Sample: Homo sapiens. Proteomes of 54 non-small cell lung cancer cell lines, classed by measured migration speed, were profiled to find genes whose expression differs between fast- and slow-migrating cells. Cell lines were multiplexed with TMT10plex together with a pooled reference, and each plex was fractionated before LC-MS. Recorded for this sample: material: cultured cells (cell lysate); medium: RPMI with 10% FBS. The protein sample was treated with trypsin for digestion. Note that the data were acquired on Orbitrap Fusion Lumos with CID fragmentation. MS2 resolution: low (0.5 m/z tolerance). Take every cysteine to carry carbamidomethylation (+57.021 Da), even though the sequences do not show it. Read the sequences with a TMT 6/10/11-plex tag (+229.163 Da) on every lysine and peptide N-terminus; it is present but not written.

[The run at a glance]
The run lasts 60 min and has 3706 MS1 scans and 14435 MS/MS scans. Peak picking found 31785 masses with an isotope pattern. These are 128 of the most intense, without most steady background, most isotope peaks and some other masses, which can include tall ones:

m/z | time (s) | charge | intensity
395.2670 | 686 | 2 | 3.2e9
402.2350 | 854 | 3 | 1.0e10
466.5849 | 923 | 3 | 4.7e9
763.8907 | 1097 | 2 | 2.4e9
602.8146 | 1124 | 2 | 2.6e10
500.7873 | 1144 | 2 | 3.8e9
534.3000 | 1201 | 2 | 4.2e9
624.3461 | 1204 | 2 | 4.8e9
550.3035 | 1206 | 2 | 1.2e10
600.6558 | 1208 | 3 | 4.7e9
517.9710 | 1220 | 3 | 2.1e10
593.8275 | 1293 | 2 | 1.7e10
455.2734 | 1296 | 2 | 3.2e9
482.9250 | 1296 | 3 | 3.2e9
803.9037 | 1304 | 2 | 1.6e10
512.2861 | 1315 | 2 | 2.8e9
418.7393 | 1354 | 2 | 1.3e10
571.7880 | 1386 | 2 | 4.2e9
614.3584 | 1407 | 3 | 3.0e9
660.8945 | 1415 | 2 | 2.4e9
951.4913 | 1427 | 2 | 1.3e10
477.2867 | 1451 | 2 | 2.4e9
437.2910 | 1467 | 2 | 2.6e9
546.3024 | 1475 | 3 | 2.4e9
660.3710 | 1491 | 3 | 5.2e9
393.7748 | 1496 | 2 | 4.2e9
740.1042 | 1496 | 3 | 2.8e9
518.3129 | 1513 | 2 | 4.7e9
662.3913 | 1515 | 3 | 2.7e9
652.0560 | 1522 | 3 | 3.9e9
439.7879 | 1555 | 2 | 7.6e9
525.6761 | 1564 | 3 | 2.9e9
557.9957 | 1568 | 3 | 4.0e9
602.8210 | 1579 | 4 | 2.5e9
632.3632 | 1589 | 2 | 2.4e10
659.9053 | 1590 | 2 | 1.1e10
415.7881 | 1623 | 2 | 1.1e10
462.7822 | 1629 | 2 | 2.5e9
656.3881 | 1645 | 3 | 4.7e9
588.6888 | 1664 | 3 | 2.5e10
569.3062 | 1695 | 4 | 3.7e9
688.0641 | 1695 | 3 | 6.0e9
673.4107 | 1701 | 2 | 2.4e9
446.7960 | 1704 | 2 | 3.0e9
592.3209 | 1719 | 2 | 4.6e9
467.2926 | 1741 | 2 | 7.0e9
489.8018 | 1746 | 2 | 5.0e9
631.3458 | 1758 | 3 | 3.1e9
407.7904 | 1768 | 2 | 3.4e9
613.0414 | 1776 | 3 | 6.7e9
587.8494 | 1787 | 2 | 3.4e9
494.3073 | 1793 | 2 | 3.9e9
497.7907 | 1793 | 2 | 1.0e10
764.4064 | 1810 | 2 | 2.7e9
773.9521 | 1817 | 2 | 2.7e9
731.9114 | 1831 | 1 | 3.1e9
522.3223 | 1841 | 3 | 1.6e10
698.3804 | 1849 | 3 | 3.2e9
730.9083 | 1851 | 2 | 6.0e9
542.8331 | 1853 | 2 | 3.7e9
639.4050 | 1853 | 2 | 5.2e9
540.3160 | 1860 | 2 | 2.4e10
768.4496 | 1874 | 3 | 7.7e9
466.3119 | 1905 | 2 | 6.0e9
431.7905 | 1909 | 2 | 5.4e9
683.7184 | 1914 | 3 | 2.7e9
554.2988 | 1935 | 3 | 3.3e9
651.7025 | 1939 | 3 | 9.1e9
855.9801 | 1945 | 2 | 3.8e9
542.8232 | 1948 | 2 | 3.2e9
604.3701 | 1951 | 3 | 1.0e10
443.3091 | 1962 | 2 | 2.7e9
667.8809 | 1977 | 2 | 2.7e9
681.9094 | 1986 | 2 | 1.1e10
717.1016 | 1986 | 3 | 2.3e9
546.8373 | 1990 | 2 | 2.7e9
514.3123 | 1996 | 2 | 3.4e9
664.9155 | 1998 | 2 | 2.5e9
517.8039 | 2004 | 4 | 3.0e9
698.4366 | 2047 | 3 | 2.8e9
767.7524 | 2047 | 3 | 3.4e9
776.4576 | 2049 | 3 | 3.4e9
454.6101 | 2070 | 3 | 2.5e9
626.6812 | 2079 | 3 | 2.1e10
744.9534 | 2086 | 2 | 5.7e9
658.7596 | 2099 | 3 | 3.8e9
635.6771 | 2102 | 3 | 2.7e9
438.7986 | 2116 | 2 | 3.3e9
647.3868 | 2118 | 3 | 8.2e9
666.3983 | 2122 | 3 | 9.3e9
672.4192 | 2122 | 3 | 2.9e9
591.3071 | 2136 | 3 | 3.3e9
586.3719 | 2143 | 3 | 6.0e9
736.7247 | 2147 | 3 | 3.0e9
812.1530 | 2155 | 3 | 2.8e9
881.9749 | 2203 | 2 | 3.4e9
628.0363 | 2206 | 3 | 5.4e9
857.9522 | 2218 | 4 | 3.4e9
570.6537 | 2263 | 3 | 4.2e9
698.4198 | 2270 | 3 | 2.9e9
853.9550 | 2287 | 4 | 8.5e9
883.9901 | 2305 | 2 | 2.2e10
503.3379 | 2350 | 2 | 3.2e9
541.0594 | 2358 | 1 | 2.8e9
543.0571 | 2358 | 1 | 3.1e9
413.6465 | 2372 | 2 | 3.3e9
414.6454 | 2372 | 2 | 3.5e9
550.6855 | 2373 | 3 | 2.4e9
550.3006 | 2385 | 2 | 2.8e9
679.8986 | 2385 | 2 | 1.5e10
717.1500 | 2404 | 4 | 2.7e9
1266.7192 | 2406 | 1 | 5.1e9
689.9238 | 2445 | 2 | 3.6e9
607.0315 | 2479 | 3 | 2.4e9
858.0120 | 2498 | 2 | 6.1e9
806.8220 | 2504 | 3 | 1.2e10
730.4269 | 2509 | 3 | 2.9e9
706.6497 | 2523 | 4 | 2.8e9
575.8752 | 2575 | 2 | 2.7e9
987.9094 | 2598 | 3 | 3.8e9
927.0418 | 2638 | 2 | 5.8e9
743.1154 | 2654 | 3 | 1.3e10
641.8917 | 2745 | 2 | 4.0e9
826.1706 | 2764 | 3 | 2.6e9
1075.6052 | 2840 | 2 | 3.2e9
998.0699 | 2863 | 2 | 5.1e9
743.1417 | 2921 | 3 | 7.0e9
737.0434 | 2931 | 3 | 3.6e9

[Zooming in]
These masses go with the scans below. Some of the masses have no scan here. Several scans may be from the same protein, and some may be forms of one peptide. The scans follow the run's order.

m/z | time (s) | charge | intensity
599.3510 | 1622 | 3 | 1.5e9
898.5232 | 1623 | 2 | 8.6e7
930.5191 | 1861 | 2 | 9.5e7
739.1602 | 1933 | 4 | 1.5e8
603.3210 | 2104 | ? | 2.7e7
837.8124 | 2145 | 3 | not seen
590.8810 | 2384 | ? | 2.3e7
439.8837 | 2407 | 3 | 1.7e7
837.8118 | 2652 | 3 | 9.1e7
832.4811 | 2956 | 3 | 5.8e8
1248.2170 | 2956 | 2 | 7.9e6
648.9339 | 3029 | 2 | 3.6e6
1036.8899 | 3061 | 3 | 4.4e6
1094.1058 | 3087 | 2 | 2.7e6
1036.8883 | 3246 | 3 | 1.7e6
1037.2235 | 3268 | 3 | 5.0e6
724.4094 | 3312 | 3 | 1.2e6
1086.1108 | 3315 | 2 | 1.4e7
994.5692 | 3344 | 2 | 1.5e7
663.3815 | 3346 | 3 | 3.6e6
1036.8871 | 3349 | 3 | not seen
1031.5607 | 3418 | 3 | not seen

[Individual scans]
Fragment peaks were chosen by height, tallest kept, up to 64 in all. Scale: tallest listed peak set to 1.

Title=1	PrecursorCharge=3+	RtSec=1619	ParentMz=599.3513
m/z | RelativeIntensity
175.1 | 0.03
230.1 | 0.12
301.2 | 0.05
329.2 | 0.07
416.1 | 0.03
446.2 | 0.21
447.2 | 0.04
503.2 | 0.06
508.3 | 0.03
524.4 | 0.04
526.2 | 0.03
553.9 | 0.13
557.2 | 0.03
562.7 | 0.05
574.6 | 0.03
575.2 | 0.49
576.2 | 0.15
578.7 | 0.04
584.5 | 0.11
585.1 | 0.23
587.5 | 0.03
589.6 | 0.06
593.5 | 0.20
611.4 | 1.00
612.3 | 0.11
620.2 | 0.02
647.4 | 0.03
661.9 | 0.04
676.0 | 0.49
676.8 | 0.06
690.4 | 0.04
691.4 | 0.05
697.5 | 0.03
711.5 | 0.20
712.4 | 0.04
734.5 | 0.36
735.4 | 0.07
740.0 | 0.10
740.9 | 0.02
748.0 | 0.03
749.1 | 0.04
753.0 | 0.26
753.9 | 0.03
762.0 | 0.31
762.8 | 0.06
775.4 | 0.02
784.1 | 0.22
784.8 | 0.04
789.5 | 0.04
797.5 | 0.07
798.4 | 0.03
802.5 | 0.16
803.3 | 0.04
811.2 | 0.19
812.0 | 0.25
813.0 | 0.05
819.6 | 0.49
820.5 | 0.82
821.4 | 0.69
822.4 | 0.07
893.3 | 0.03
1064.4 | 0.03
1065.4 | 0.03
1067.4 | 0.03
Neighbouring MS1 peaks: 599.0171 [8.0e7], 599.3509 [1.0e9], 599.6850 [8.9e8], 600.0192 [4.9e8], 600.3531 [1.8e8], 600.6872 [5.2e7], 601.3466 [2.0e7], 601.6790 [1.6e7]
Best candidate: VSSVFKDEATVR
Assignment confidence: almost certain, 99%
Source protein: Ran GTPase-activating protein 1 (RANGAP1, P46060)
What each peak is: 175.1: y1, 301.2: a1, 329.2: b1, 416.1: b2, 446.2: y4, 447.2: y4 iso1, 503.2: b3, 524.4: y7^2, 553.9: b6^2, 575.2: y5, 576.2: y5 iso1, 584.5: b4-18, 593.5: p-18^3, 611.4: b7^2, 647.4: y9^2, 676.0: b8^2, 690.4: y6, 711.5: b9^2, 734.5: y11^2, 753.0: b10-18^2, 762.0: b10^2, 802.5: b11-18^2

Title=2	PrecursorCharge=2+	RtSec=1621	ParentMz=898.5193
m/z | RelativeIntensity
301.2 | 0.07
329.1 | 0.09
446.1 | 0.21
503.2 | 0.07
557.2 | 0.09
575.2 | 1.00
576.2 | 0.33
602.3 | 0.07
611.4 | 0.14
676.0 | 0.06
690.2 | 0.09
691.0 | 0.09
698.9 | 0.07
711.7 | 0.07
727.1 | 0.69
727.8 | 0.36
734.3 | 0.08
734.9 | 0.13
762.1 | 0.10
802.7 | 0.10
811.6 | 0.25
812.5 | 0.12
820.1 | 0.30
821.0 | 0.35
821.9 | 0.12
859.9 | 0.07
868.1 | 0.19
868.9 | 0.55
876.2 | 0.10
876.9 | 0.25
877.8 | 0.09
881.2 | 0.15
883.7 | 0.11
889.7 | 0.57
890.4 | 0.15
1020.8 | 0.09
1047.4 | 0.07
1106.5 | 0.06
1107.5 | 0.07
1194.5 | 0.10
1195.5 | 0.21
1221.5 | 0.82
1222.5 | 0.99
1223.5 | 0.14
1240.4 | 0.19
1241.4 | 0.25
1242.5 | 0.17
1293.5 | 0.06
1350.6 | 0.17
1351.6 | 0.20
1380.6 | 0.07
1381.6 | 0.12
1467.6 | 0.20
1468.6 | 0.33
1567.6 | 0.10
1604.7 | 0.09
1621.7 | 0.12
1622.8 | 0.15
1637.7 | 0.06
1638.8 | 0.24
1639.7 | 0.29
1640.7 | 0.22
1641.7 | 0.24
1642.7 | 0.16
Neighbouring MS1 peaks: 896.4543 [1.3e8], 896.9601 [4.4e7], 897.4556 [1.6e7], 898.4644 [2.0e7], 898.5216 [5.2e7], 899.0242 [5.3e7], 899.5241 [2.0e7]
The same neutral mass as scan 1, at another charge and at about the same time. Shared peaks include scan 1's b3, b7^2, b8^2, b10^2, y4, y5, y6 and y11^2.
Best candidate: VSSVFKDEATVR
Assignment confidence: almost certain, 99%
Source protein: Ran GTPase-activating protein 1 (RANGAP1, P46060)
What each peak is: 301.2: a1, 329.1: b1, 446.1: y4, 503.2: b3, 557.2: y5-18, 575.2: y5, 576.2: y5 iso1, 602.3: b4, 611.4: b7^2, 676.0: b8^2, 690.2: y6, 734.3: y11^2, 762.1: b10^2, 811.6: b11^2, 889.7: p-18^2, 1047.4: y7, 1106.5: b6, 1194.5: y8, 1221.5: b7, 1293.5: y9, 1350.6: b8, 1380.6: y10, 1467.6: y11, 1604.7: b11-17, 1621.7: b11, 1622.8: b11 iso1

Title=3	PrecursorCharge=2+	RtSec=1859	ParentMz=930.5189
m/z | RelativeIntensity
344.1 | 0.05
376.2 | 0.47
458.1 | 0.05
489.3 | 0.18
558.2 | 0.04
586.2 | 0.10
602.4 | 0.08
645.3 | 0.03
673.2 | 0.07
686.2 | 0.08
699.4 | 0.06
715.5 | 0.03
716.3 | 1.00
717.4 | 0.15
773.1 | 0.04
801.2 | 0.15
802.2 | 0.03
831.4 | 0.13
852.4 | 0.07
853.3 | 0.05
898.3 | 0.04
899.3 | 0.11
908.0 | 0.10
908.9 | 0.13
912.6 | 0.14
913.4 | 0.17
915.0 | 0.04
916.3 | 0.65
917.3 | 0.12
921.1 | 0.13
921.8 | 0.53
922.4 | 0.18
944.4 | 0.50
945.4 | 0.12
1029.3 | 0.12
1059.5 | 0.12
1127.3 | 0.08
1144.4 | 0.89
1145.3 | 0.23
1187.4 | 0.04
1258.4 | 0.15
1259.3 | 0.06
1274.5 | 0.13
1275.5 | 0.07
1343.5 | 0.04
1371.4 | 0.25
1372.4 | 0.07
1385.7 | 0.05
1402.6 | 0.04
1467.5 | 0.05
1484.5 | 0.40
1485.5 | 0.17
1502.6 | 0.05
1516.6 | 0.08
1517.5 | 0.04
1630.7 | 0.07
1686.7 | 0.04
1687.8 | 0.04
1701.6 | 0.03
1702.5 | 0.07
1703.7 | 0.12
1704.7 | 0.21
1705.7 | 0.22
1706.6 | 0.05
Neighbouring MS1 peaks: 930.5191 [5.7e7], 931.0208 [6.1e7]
Best candidate: NNQSQDLDNLIK
Assignment confidence: almost certain, 99%
Source protein: Sciellin (SCEL, O95171)
What each peak is: 344.1: b1, 376.2: y1, 458.1: b2, 489.3: y2, 558.2: a3, 586.2: b3, 602.4: y3, 645.3: a4, 673.2: b4, 699.4: y4-17, 716.3: y4, 717.4: y4 iso1, 773.1: a5, 801.2: b5, 802.2: b5 iso1, 831.4: y5, 898.3: b6-18, 899.3: b6-17, 916.3: b6, 917.3: b6 iso1, 921.8: p-18^2, 922.4: p-17^2, 944.4: y6, 945.4: y6 iso1, 1029.3: b7, 1059.5: y7, 1127.3: b8-17, 1144.4: b8, 1145.3: b8 iso1, 1187.4: y8, 1258.4: b9, 1259.3: b9 iso1, 1274.5: y9, 1275.5: y9 iso1, 1343.5: a10, 1371.4: b10, 1372.4: b10 iso1, 1385.7: y10-17, 1402.6: y10, 1467.5: b11-17, 1484.5: b11, 1485.5: b11 iso1, 1516.6: y11, 1517.5: y11 iso1

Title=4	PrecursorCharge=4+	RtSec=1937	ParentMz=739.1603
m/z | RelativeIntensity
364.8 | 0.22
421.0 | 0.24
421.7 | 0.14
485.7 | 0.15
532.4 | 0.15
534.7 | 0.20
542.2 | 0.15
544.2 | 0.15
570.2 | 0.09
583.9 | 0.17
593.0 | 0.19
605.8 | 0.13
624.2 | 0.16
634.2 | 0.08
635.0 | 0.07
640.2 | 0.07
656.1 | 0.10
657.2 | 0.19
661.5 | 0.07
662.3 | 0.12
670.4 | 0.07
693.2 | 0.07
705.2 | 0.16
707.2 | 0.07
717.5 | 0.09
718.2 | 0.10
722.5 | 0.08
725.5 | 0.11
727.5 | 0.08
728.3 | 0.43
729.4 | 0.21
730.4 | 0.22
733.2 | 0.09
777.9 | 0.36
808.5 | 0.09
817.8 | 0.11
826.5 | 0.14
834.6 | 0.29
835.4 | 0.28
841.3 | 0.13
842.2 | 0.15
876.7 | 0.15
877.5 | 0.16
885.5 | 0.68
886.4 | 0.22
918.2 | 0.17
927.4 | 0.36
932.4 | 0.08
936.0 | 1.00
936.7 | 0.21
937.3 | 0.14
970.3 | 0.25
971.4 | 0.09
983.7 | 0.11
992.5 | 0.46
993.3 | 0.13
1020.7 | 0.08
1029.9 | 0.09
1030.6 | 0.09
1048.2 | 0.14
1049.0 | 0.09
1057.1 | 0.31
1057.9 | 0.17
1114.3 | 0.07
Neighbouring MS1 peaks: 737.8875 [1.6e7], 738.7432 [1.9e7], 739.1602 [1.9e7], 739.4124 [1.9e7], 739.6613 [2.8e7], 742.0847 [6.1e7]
Best candidate: SVQLAIEITTNSQEAAAKHEAQR
Assignment confidence: almost certain, 99%
Source protein: Major vault protein (MVP, Q14764)
What each peak is: 534.7: y7^2, 544.2: b3, 570.2: y8^2, 640.2: y5, 657.2: b4, 670.4: y10^2, 728.3: b5, 729.4: b5 iso1, 777.9: y12^2, 834.6: y13^2, 841.3: b6, 885.5: y14^2, 936.0: y15^2, 970.3: b7, 971.4: b7 iso1, 992.5: y16^2, 1057.1: y17^2

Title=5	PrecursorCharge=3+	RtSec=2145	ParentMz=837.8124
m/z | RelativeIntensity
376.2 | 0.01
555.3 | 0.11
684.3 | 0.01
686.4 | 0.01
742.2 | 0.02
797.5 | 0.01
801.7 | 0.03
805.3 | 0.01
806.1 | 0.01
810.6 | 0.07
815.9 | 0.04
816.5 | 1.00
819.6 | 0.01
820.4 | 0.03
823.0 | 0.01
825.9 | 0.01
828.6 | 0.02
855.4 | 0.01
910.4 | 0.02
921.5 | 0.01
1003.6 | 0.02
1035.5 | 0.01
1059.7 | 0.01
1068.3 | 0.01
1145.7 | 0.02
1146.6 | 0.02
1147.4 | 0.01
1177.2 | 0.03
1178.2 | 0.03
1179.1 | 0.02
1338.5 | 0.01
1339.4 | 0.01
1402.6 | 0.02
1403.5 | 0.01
Best candidate: VINQILTEM(ox)DGMSTKK
Assignment confidence: highly likely, 95%
Source protein: Transitional endoplasmic reticulum ATPase (VCP, P55072)
What each peak is: 555.3: y6^2, 801.7: y10^2, 816.5: y3-18, 1402.6: b10, 1403.5: b10 iso1

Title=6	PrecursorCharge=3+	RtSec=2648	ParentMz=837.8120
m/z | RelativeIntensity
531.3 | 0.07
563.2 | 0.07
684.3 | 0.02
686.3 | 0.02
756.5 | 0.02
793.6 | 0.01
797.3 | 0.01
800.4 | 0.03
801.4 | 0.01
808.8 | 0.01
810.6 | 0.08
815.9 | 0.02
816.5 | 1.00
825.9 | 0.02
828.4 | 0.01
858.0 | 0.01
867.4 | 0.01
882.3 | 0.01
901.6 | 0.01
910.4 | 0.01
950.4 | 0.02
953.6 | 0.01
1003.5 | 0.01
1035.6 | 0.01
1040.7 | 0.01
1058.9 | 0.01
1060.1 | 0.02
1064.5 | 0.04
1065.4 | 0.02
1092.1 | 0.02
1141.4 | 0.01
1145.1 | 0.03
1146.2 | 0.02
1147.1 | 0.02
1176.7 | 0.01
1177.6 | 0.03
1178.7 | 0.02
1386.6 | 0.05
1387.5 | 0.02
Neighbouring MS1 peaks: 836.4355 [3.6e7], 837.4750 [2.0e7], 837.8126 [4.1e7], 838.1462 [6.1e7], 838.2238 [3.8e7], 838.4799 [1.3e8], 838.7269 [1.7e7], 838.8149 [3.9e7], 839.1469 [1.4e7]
Best candidate: VINQILTEMDGM(ox)STKK
Assignment confidence: highly likely, 85%
Source protein: Transitional endoplasmic reticulum ATPase (VCP, P55072)
What each peak is: 563.2: y6^2, 816.5: y3-18, 1092.1: y15^2, 1386.6: b10, 1387.5: b10 iso1

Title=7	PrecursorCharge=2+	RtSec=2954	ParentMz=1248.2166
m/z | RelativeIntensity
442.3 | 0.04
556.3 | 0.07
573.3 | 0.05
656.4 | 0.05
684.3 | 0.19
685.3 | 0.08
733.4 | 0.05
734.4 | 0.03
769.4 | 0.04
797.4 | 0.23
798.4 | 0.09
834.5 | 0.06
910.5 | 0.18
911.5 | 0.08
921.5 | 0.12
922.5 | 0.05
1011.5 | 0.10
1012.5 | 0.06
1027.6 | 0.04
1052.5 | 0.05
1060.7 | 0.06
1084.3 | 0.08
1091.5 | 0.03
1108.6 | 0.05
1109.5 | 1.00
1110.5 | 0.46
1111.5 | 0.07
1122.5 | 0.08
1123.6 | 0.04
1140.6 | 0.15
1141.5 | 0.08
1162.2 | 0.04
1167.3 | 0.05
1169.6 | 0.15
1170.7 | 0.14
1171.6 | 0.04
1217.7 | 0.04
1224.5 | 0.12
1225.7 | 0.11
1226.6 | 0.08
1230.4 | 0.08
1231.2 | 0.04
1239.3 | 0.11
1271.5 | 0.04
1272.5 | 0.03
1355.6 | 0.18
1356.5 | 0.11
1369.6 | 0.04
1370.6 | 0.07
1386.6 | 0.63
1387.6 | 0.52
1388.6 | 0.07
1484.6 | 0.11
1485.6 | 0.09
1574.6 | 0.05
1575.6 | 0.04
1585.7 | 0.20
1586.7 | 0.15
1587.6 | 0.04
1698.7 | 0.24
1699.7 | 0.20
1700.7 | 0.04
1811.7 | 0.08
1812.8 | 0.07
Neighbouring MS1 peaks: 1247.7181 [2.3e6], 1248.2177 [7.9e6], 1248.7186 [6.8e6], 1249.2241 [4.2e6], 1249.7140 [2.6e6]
Best candidate: VINQILTEMDGMSTKK
Assignment confidence: almost certain, 99%
Source protein: Transitional endoplasmic reticulum ATPase (VCP, P55072)
What each peak is: 442.3: b2, 556.3: b3, 656.4: a4, 684.3: b4, 685.3: b4 iso1, 733.4: y2, 769.4: a5, 797.4: b5, 798.4: b5 iso1, 834.5: y3, 910.5: b6, 911.5: b6 iso1, 921.5: y4, 922.5: y4 iso1, 1011.5: b7, 1012.5: b7 iso1, 1027.6: y14^2, 1052.5: y5, 1084.3: y15^2, 1091.5: y6-18, 1109.5: y6, 1110.5: y6 iso1, 1122.5: b8-18, 1140.6: b8, 1141.5: b8 iso1, 1224.5: y7, 1225.7: y7 iso1, 1239.3: p-18^2, 1271.5: b9, 1272.5: b9 iso1, 1355.6: y8, 1356.5: y8 iso1, 1369.6: b10-17, 1386.6: b10, 1387.6: b10 iso1, 1484.6: y9, 1485.6: y9 iso1, 1574.6: b12, 1575.6: b12 iso1, 1585.7: y10, 1586.7: y10 iso1, 1698.7: y11, 1699.7: y11 iso1, 1811.7: y12, 1812.8: y12 iso1

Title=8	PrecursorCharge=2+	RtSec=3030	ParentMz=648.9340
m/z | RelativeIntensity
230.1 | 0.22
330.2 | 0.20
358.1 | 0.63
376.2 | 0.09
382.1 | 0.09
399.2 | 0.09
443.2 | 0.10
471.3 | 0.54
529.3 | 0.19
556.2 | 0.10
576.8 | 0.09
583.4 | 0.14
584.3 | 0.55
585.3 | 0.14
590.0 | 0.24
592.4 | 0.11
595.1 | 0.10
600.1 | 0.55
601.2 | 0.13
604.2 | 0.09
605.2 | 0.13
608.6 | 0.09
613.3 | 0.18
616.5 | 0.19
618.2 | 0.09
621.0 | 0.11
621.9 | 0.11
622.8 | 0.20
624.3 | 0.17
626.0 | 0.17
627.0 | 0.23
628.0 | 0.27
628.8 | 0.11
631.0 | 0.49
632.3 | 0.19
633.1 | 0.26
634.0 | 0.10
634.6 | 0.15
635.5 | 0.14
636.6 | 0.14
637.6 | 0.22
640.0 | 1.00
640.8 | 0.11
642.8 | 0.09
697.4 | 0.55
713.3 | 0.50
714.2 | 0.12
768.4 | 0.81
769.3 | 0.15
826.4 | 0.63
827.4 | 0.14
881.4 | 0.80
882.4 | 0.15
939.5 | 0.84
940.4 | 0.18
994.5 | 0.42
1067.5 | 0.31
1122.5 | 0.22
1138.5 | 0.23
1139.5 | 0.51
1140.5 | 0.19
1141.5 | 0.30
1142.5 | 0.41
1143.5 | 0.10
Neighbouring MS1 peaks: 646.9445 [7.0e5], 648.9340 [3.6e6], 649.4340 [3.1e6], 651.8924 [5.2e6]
Best candidate: QLLLALLQR
Assignment confidence: almost certain, 99%
Source protein: Serine/threonine-protein kinase ULK1 (ULK1, O75385)
What each peak is: 330.2: a1, 358.1: b1, 443.2: a2, 471.3: b2, 529.3: y4, 556.2: a3, 584.3: b3, 585.3: b3 iso1, 600.1: y5, 601.2: y5 iso1, 640.0: p-18^2, 697.4: b4, 713.3: y6, 714.2: y6 iso1, 768.4: b5, 769.3: b5 iso1, 826.4: y7, 827.4: y7 iso1, 881.4: b6, 882.4: b6 iso1, 939.5: y8, 940.4: y8 iso1, 994.5: b7, 1122.5: b8

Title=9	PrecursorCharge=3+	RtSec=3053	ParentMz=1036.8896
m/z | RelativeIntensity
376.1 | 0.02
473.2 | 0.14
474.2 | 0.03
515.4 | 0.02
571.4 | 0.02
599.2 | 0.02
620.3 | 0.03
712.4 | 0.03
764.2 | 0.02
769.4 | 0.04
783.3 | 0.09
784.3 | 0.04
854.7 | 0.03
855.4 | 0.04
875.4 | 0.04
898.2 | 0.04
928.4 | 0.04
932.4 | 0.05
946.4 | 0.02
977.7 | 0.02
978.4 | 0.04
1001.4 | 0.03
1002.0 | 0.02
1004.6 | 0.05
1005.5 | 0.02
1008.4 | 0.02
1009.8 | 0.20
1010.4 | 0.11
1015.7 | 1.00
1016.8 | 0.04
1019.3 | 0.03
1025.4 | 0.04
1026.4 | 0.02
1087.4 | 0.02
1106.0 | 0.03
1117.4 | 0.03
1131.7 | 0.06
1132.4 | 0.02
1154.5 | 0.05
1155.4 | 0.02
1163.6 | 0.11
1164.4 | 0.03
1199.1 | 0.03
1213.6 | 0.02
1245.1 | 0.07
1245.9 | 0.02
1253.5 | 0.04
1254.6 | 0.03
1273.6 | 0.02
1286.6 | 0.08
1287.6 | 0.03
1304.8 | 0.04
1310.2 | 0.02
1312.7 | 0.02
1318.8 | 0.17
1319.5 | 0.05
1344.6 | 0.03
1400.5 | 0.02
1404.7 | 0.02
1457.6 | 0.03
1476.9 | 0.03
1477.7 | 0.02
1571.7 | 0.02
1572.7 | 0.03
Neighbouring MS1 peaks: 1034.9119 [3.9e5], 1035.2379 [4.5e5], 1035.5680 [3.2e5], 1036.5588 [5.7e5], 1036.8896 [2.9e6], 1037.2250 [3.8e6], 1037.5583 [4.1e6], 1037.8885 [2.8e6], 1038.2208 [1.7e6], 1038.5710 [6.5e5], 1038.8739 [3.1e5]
Best candidate: AIANLYGPLMALNHM(ox)VQQDYFPK
Assignment confidence: almost certain, 99%
Source protein: Ran GTPase-activating protein 1 (RANGAP1, P46060)
What each peak is: 376.1: y1, 473.2: y2, 474.2: y2 iso1, 599.2: b4, 620.3: y3, 712.4: b5, 769.4: y10^2, 783.3: y4, 784.3: y4 iso1, 875.4: b6, 928.4: b15^2, 932.4: b7, 1106.0: b18^2, 1117.4: y17^2, 1154.5: y7, 1155.4: y7 iso1, 1163.6: b19^2, 1199.1: y18^2, 1245.1: b20^2, 1253.5: y8, 1254.6: y8 iso1, 1273.6: b10, 1318.8: b21^2, 1344.6: b11, 1400.5: y9, 1404.7: y22^2, 1457.6: b12, 1571.7: b13, 1572.7: b13 iso1

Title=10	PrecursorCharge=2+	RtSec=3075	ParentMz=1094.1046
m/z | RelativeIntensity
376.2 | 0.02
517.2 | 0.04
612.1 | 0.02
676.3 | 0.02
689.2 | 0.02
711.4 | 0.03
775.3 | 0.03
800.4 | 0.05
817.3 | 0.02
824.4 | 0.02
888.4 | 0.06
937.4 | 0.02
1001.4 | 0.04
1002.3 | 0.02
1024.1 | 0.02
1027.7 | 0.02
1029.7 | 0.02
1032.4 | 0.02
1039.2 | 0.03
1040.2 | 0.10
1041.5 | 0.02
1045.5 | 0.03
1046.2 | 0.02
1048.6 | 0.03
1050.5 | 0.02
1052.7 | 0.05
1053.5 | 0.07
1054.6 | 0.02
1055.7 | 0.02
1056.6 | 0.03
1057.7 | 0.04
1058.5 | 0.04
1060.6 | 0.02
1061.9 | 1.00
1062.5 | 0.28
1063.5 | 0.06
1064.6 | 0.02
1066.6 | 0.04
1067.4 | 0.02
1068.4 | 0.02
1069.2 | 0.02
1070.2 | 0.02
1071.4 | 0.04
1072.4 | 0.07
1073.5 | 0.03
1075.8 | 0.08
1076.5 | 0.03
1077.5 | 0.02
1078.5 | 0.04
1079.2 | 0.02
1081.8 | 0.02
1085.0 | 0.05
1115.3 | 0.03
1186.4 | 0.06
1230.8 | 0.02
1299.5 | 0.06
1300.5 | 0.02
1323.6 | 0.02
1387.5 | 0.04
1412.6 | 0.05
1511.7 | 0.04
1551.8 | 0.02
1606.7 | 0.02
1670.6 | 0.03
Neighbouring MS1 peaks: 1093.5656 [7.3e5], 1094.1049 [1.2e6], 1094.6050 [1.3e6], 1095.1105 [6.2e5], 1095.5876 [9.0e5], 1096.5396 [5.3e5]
Best candidate: EM(ox)AVVLLANLAQGDSLAAR
Assignment confidence: almost certain, 99%
Source protein: AT-rich interactive domain-containing protein 1A (ARID1A, O14497)
What each peak is: 517.2: y5, 689.2: y7, 775.3: b5, 800.4: y8-17, 817.3: y8, 1072.4: b8, 1073.5: b8 iso1, 1085.0: p-18^2, 1115.3: y11, 1412.6: y14, 1511.7: y15, 1670.6: b14

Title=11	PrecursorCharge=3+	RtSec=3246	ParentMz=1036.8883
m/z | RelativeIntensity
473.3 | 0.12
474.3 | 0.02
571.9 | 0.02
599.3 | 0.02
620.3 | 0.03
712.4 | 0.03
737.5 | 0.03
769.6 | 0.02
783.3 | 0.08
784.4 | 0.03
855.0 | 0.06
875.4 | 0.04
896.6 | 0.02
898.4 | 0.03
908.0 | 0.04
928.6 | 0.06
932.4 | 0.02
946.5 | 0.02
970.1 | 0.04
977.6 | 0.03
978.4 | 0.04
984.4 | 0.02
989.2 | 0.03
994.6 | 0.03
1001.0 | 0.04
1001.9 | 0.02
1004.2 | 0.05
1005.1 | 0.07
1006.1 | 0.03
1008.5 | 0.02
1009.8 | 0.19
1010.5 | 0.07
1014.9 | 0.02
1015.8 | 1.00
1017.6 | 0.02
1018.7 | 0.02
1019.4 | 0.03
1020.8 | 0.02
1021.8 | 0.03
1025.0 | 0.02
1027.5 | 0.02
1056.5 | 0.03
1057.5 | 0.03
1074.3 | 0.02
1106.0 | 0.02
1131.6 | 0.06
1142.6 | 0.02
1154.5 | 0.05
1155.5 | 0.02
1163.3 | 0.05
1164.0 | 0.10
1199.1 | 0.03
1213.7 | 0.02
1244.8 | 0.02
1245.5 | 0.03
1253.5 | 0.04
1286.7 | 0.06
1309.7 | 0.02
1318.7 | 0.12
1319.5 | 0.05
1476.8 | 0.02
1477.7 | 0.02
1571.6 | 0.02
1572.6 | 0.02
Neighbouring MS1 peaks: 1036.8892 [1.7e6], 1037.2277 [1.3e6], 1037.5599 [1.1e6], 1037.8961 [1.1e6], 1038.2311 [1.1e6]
The same precursor as scan 9, but 3 min later. Recurring here: that scan's b18^2, b19^2, b21^2, y2, y3, y4, y7 and y18^2.
Best candidate: AIANLYGPLMALNHM(ox)VQQDYFPK
Assignment confidence: highly likely, 90%
Lower-ranked matches: AIANLYGPLM(ox)ALNHMVQQDYFPK (less likely, 5%)
The site of the modification is ambiguous.
Source protein: Ran GTPase-activating protein 1 (RANGAP1, P46060)
What each peak is (best match): 473.3: y2, 474.3: y2 iso1, 599.3: b4, 620.3: y3, 712.4: b5, 783.3: y4, 784.4: y4 iso1, 855.0: b14^2, 875.4: b6, 898.4: y5, 928.6: b15^2, 932.4: b7, 1008.5: y6-18, 1106.0: b18^2, 1142.6: b9, 1154.5: y7, 1155.5: y7 iso1, 1164.0: b19^2, 1199.1: y18^2, 1318.7: b21^2

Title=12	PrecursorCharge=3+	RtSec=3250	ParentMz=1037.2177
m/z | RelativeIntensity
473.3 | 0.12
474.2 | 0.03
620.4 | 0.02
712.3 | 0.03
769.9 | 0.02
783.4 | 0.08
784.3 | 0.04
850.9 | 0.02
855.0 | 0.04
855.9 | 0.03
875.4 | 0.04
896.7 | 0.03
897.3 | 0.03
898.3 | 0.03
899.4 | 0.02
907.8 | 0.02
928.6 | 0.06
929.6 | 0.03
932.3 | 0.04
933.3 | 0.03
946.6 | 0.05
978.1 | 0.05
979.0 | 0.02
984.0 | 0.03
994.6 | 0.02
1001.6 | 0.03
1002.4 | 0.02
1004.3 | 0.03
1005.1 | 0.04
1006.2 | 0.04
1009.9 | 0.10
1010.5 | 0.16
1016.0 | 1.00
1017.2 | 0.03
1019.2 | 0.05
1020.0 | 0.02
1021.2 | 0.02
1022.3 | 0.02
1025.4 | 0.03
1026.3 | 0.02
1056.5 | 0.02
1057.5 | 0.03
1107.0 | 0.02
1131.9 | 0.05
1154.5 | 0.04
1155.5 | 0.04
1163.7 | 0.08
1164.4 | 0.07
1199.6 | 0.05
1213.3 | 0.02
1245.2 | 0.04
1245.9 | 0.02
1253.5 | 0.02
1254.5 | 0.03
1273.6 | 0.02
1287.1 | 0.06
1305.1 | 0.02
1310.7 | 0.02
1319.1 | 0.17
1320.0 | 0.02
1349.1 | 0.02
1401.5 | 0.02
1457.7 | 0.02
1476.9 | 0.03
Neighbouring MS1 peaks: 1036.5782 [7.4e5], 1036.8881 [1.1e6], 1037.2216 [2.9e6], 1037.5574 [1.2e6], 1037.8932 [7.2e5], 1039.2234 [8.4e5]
Compared with scan 9, this peptide measures about 0.98 Da heavier. Shared peaks include that scan's b6, b10, b12, b21^2, y2, y3, y4 and y18^2.
Best candidate: AIANLYGPLMALNHM(ox)VQ(deam)QDYFPK
Assignment confidence: more likely than not, 75%
Lower-ranked matches: AIANLYGPLMALNHM(ox)VQQ(deam)DYFPK (less likely, 20%)
The site of the modification is ambiguous.
Source protein: Ran GTPase-activating protein 1 (RANGAP1, P46060)
What each peak is (best match): 473.3: y2, 474.2: y2 iso1, 620.4: y3, 712.3: b5, 783.4: y4, 784.3: y4 iso1, 855.0: b14^2, 875.4: b6, 898.3: y5, 978.1: b16^2, 1155.5: y7, 1199.6: y18^2, 1254.5: y8, 1273.6: b10, 1319.1: b21^2, 1401.5: y9, 1457.7: b12

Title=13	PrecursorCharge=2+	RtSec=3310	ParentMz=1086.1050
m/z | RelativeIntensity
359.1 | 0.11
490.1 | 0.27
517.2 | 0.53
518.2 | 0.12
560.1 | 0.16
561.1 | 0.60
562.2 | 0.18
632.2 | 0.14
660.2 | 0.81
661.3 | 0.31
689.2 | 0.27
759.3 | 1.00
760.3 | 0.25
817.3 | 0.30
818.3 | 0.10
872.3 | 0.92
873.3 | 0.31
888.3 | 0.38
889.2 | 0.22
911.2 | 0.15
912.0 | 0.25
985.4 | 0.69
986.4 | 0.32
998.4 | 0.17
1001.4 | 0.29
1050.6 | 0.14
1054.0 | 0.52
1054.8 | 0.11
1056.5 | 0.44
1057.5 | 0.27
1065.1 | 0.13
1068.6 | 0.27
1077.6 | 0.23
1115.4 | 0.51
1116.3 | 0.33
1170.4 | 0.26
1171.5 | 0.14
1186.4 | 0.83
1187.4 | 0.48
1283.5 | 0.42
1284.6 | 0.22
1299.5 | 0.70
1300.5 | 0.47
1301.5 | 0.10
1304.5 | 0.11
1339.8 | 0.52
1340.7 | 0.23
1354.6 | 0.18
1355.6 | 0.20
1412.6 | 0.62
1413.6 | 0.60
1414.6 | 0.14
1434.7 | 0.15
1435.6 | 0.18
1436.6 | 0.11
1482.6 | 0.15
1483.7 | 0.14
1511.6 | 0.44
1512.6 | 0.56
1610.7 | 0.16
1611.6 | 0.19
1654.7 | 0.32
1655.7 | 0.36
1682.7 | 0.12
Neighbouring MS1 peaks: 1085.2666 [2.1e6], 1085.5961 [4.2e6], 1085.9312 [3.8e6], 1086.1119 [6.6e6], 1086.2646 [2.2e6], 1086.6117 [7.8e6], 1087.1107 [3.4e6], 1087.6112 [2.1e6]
Against scan 10, this peptide measures about 16.00 Da lighter. Shared peaks include scan 10's y5, y7, y8, y11, y14 and y15. Moved by the same mass: scan 10's b5 to 759.3, b8 to 1056.5, b14 to 1654.7.
Best candidate: EMAVVLLANLAQGDSLAAR
Assignment confidence: highly likely, 90%
Source protein: AT-rich interactive domain-containing protein 1A (ARID1A, O14497)
What each peak is: 359.1: b1, 490.1: b2, 517.2: y5, 518.2: y5 iso1, 561.1: b3, 562.2: b3 iso1, 632.2: y6, 660.2: b4, 661.3: b4 iso1, 689.2: y7, 759.3: b5, 760.3: b5 iso1, 817.3: y8, 818.3: y8 iso1, 872.3: b6, 873.3: b6 iso1, 888.3: y9, 889.2: y9 iso1, 985.4: b7, 986.4: b7 iso1, 1001.4: y10, 1056.5: b8, 1057.5: b8 iso1, 1115.4: y11, 1116.3: y11 iso1, 1170.4: b9, 1171.5: b9 iso1, 1186.4: y12, 1187.4: y12 iso1, 1283.5: b10, 1284.6: b10 iso1, 1299.5: y13, 1300.5: y13 iso1, 1354.6: b11, 1412.6: y14, 1413.6: y14 iso1, 1482.6: b12, 1483.7: b12 iso1, 1511.6: y15, 1610.7: y16, 1611.6: y16 iso1, 1654.7: b14, 1655.7: b14 iso1

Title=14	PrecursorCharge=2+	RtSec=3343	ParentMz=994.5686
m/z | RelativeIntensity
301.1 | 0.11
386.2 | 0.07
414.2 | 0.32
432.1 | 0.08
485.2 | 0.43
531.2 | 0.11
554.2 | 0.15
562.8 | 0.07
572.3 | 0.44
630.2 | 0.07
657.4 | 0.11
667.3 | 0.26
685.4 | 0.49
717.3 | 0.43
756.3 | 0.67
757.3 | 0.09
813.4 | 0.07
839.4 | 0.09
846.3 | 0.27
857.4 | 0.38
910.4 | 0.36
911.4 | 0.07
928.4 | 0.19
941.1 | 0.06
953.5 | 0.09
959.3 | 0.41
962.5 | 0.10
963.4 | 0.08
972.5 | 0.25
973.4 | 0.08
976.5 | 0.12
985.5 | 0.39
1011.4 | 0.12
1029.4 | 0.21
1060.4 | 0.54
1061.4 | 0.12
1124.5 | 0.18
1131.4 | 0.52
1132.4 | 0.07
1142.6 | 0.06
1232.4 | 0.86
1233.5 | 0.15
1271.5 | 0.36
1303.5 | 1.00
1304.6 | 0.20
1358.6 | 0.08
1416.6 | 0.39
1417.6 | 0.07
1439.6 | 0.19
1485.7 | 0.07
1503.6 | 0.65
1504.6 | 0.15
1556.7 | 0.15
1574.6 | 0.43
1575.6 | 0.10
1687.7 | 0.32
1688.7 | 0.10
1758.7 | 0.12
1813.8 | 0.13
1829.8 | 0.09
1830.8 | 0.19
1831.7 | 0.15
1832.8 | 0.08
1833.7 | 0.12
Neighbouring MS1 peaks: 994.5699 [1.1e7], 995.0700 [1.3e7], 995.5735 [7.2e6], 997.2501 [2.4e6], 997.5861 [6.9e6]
Best candidate: ALASLATATLESVVQER
Assignment confidence: almost certain, 99%
Source protein: DNA-directed RNA polymerase III subunit RPC3 (POLR3C, Q9BUI4)
What each peak is: 301.1: b1, 386.2: a2, 414.2: b2, 432.1: y3, 485.2: b3, 531.2: y4, 554.2: b4-18, 572.3: b4, 630.2: y5, 657.4: a5, 667.3: b5-18, 685.4: b5, 717.3: y6, 756.3: b6, 757.3: b6 iso1, 839.4: b7-18, 846.3: y7, 857.4: b7, 910.4: b8-18, 928.4: b8, 959.3: y8, 985.5: p-18^2, 1011.4: b9-18, 1029.4: b9, 1060.4: y9, 1061.4: y9 iso1, 1124.5: b10-18, 1131.4: y10, 1132.4: y10 iso1, 1142.6: b10, 1232.4: y11, 1233.5: y11 iso1, 1271.5: b11, 1303.5: y12, 1304.6: y12 iso1, 1358.6: b12, 1416.6: y13, 1417.6: y13 iso1, 1439.6: b13-18, 1485.7: y14-18, 1503.6: y14, 1504.6: y14 iso1, 1556.7: b14, 1574.6: y15, 1575.6: y15 iso1, 1687.7: y16, 1688.7: y16 iso1, 1813.8: b16

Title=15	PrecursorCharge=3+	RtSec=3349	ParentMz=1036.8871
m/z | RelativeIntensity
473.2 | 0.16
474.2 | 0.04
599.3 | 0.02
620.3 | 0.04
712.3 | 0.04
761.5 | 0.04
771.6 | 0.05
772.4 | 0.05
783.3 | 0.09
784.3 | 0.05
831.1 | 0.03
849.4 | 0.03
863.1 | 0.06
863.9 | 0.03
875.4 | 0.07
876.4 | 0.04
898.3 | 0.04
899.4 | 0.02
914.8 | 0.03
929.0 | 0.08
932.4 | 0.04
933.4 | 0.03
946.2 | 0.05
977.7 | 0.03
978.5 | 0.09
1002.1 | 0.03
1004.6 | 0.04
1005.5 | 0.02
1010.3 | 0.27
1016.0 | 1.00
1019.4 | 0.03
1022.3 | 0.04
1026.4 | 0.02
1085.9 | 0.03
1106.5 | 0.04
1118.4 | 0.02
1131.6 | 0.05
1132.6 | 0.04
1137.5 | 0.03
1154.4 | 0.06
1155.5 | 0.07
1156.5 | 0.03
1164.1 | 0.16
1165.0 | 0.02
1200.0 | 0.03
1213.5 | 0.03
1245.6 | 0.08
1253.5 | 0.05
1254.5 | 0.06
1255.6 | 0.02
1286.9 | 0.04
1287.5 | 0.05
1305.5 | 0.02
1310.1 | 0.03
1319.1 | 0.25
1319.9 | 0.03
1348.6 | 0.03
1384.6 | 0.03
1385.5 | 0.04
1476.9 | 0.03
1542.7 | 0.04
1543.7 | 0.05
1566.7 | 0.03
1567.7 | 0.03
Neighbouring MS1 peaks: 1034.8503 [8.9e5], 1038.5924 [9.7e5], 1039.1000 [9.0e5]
Same precursor as scan 11, but 2 min later. A modification may sit on another residue here, which would move the fragments between the two sites. Shared peaks include that scan's b6, b7, b21^2, y2, y3, y4, y5 and y7.
Best candidate: AIANLYGPLM(ox)ALNHMVQQDYFPK
Assignment confidence: almost certain, 98%
Source protein: Ran GTPase-activating protein 1 (RANGAP1, P46060)
What each peak is: 473.2: y2, 474.2: y2 iso1, 599.3: b4, 620.3: y3, 712.3: b5, 783.3: y4, 784.3: y4 iso1, 875.4: b6, 876.4: b6 iso1, 898.3: y5, 899.4: y5 iso1, 932.4: b7, 933.4: b7 iso1, 1026.4: y6, 1154.4: y7, 1245.6: b20^2, 1253.5: y8, 1319.1: b21^2, 1384.6: y9

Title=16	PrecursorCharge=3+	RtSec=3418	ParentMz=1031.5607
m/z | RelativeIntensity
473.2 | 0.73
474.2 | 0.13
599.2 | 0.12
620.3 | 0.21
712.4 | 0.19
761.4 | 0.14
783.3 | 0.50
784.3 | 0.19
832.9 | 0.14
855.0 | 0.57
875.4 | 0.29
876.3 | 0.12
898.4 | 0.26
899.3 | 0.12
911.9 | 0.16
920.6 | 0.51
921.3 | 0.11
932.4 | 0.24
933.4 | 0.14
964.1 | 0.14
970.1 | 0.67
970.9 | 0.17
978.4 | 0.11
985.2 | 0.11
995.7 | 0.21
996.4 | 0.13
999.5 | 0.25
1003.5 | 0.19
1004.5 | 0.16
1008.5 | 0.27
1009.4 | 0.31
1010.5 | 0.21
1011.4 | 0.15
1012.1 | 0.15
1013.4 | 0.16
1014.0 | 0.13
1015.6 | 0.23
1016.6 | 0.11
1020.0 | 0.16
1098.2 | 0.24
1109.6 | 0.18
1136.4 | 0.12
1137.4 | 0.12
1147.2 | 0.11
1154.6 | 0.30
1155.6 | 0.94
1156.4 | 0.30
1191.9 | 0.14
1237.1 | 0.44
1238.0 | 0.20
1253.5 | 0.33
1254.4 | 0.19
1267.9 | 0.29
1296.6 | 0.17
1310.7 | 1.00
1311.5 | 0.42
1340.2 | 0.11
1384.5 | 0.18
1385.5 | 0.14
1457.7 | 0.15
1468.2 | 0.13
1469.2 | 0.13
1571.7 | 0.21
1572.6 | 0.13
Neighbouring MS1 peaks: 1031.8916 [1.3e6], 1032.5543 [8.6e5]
Relative to scan 15, this peptide measures about 15.98 Da lighter. Recurring here: scan 15's b7, y2, y3, y4, y5, y7, y8 and y9. Moved by the same mass, divided by the ion's charge: that scan's b20^2 to 1237.1, b21^2 to 1310.7.
Best candidate: AIANLYGPLMALNHMVQQDYFPK
Assignment confidence: almost certain, 99%
Source protein: Ran GTPase-activating protein 1 (RANGAP1, P46060)
What each peak is: 473.2: y2, 474.2: y2 iso1, 599.2: b4, 620.3: y3, 712.4: b5, 761.4: y10^2, 783.3: y4, 784.3: y4 iso1, 855.0: b14^2, 875.4: b6, 876.3: b6 iso1, 898.4: y5, 899.3: y5 iso1, 920.6: b15^2, 932.4: b7, 933.4: b7 iso1, 970.1: b16^2, 1008.5: y6-18, 1009.4: y6-17, 1010.5: y6-17 iso1, 1098.2: b18^2, 1109.6: y17^2, 1136.4: y7-18, 1137.4: y7-17, 1154.6: y7, 1155.6: b19^2, 1237.1: b20^2, 1253.5: y8, 1254.4: y8 iso1, 1310.7: b21^2, 1340.2: y21^2, 1384.5: y9, 1385.5: y9 iso1, 1457.7: b12, 1571.7: b13, 1572.6: b13 iso1

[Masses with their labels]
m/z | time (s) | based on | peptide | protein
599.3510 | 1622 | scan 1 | VSSVFKDEATVR | RANGAP1
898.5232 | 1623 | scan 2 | VSSVFKDEATVR | RANGAP1
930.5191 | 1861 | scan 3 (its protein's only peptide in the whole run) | NNQSQDLDNLIK | SCEL (rests on one peptide)
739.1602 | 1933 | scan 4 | SVQLAIEITTNSQEAAAKHEAQR | MVP
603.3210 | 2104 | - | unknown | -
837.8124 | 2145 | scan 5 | VINQILTEM(ox)DGMSTKK | VCP
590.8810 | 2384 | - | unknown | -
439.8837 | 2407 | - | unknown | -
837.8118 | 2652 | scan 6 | VINQILTEMDGM(ox)STKK | VCP
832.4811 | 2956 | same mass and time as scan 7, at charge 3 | VINQILTEMDGMSTKK | VCP
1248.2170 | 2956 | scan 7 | VINQILTEMDGMSTKK | VCP
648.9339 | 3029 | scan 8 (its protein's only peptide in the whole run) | QLLLALLQR | ULK1 (rests on one peptide)
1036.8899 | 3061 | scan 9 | AIANLYGPLMALNHM(ox)VQQDYFPK | RANGAP1
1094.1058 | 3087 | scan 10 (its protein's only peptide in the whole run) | EM(ox)AVVLLANLAQGDSLAAR | ARID1A (rests on one peptide)
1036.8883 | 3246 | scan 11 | AIANLYGPLMALNHM(ox)VQQDYFPK (site uncertain) | RANGAP1
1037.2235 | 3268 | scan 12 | AIANLYGPLMALNHM(ox)VQ(deam)QDYFPK (site uncertain) | RANGAP1
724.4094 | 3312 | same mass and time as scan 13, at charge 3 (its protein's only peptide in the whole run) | EMAVVLLANLAQGDSLAAR | ARID1A (rests on one peptide)
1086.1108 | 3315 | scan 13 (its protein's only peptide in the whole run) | EMAVVLLANLAQGDSLAAR | ARID1A (rests on one peptide)
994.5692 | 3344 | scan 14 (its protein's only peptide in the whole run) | ALASLATATLESVVQER | POLR3C (rests on one peptide)
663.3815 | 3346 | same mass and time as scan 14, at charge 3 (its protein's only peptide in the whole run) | ALASLATATLESVVQER | POLR3C (rests on one peptide)
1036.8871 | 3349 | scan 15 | AIANLYGPLM(ox)ALNHMVQQDYFPK | RANGAP1
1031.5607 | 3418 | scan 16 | AIANLYGPLMALNHMVQQDYFPK | RANGAP1

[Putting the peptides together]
- Scans 1, 2, 9, 11, 12, 15 and 16: 2 peptides of Ran GTPase-activating protein 1 (RANGAP1, P46060). These scans cover residues 476-487 and 531-553 of its 587 residues.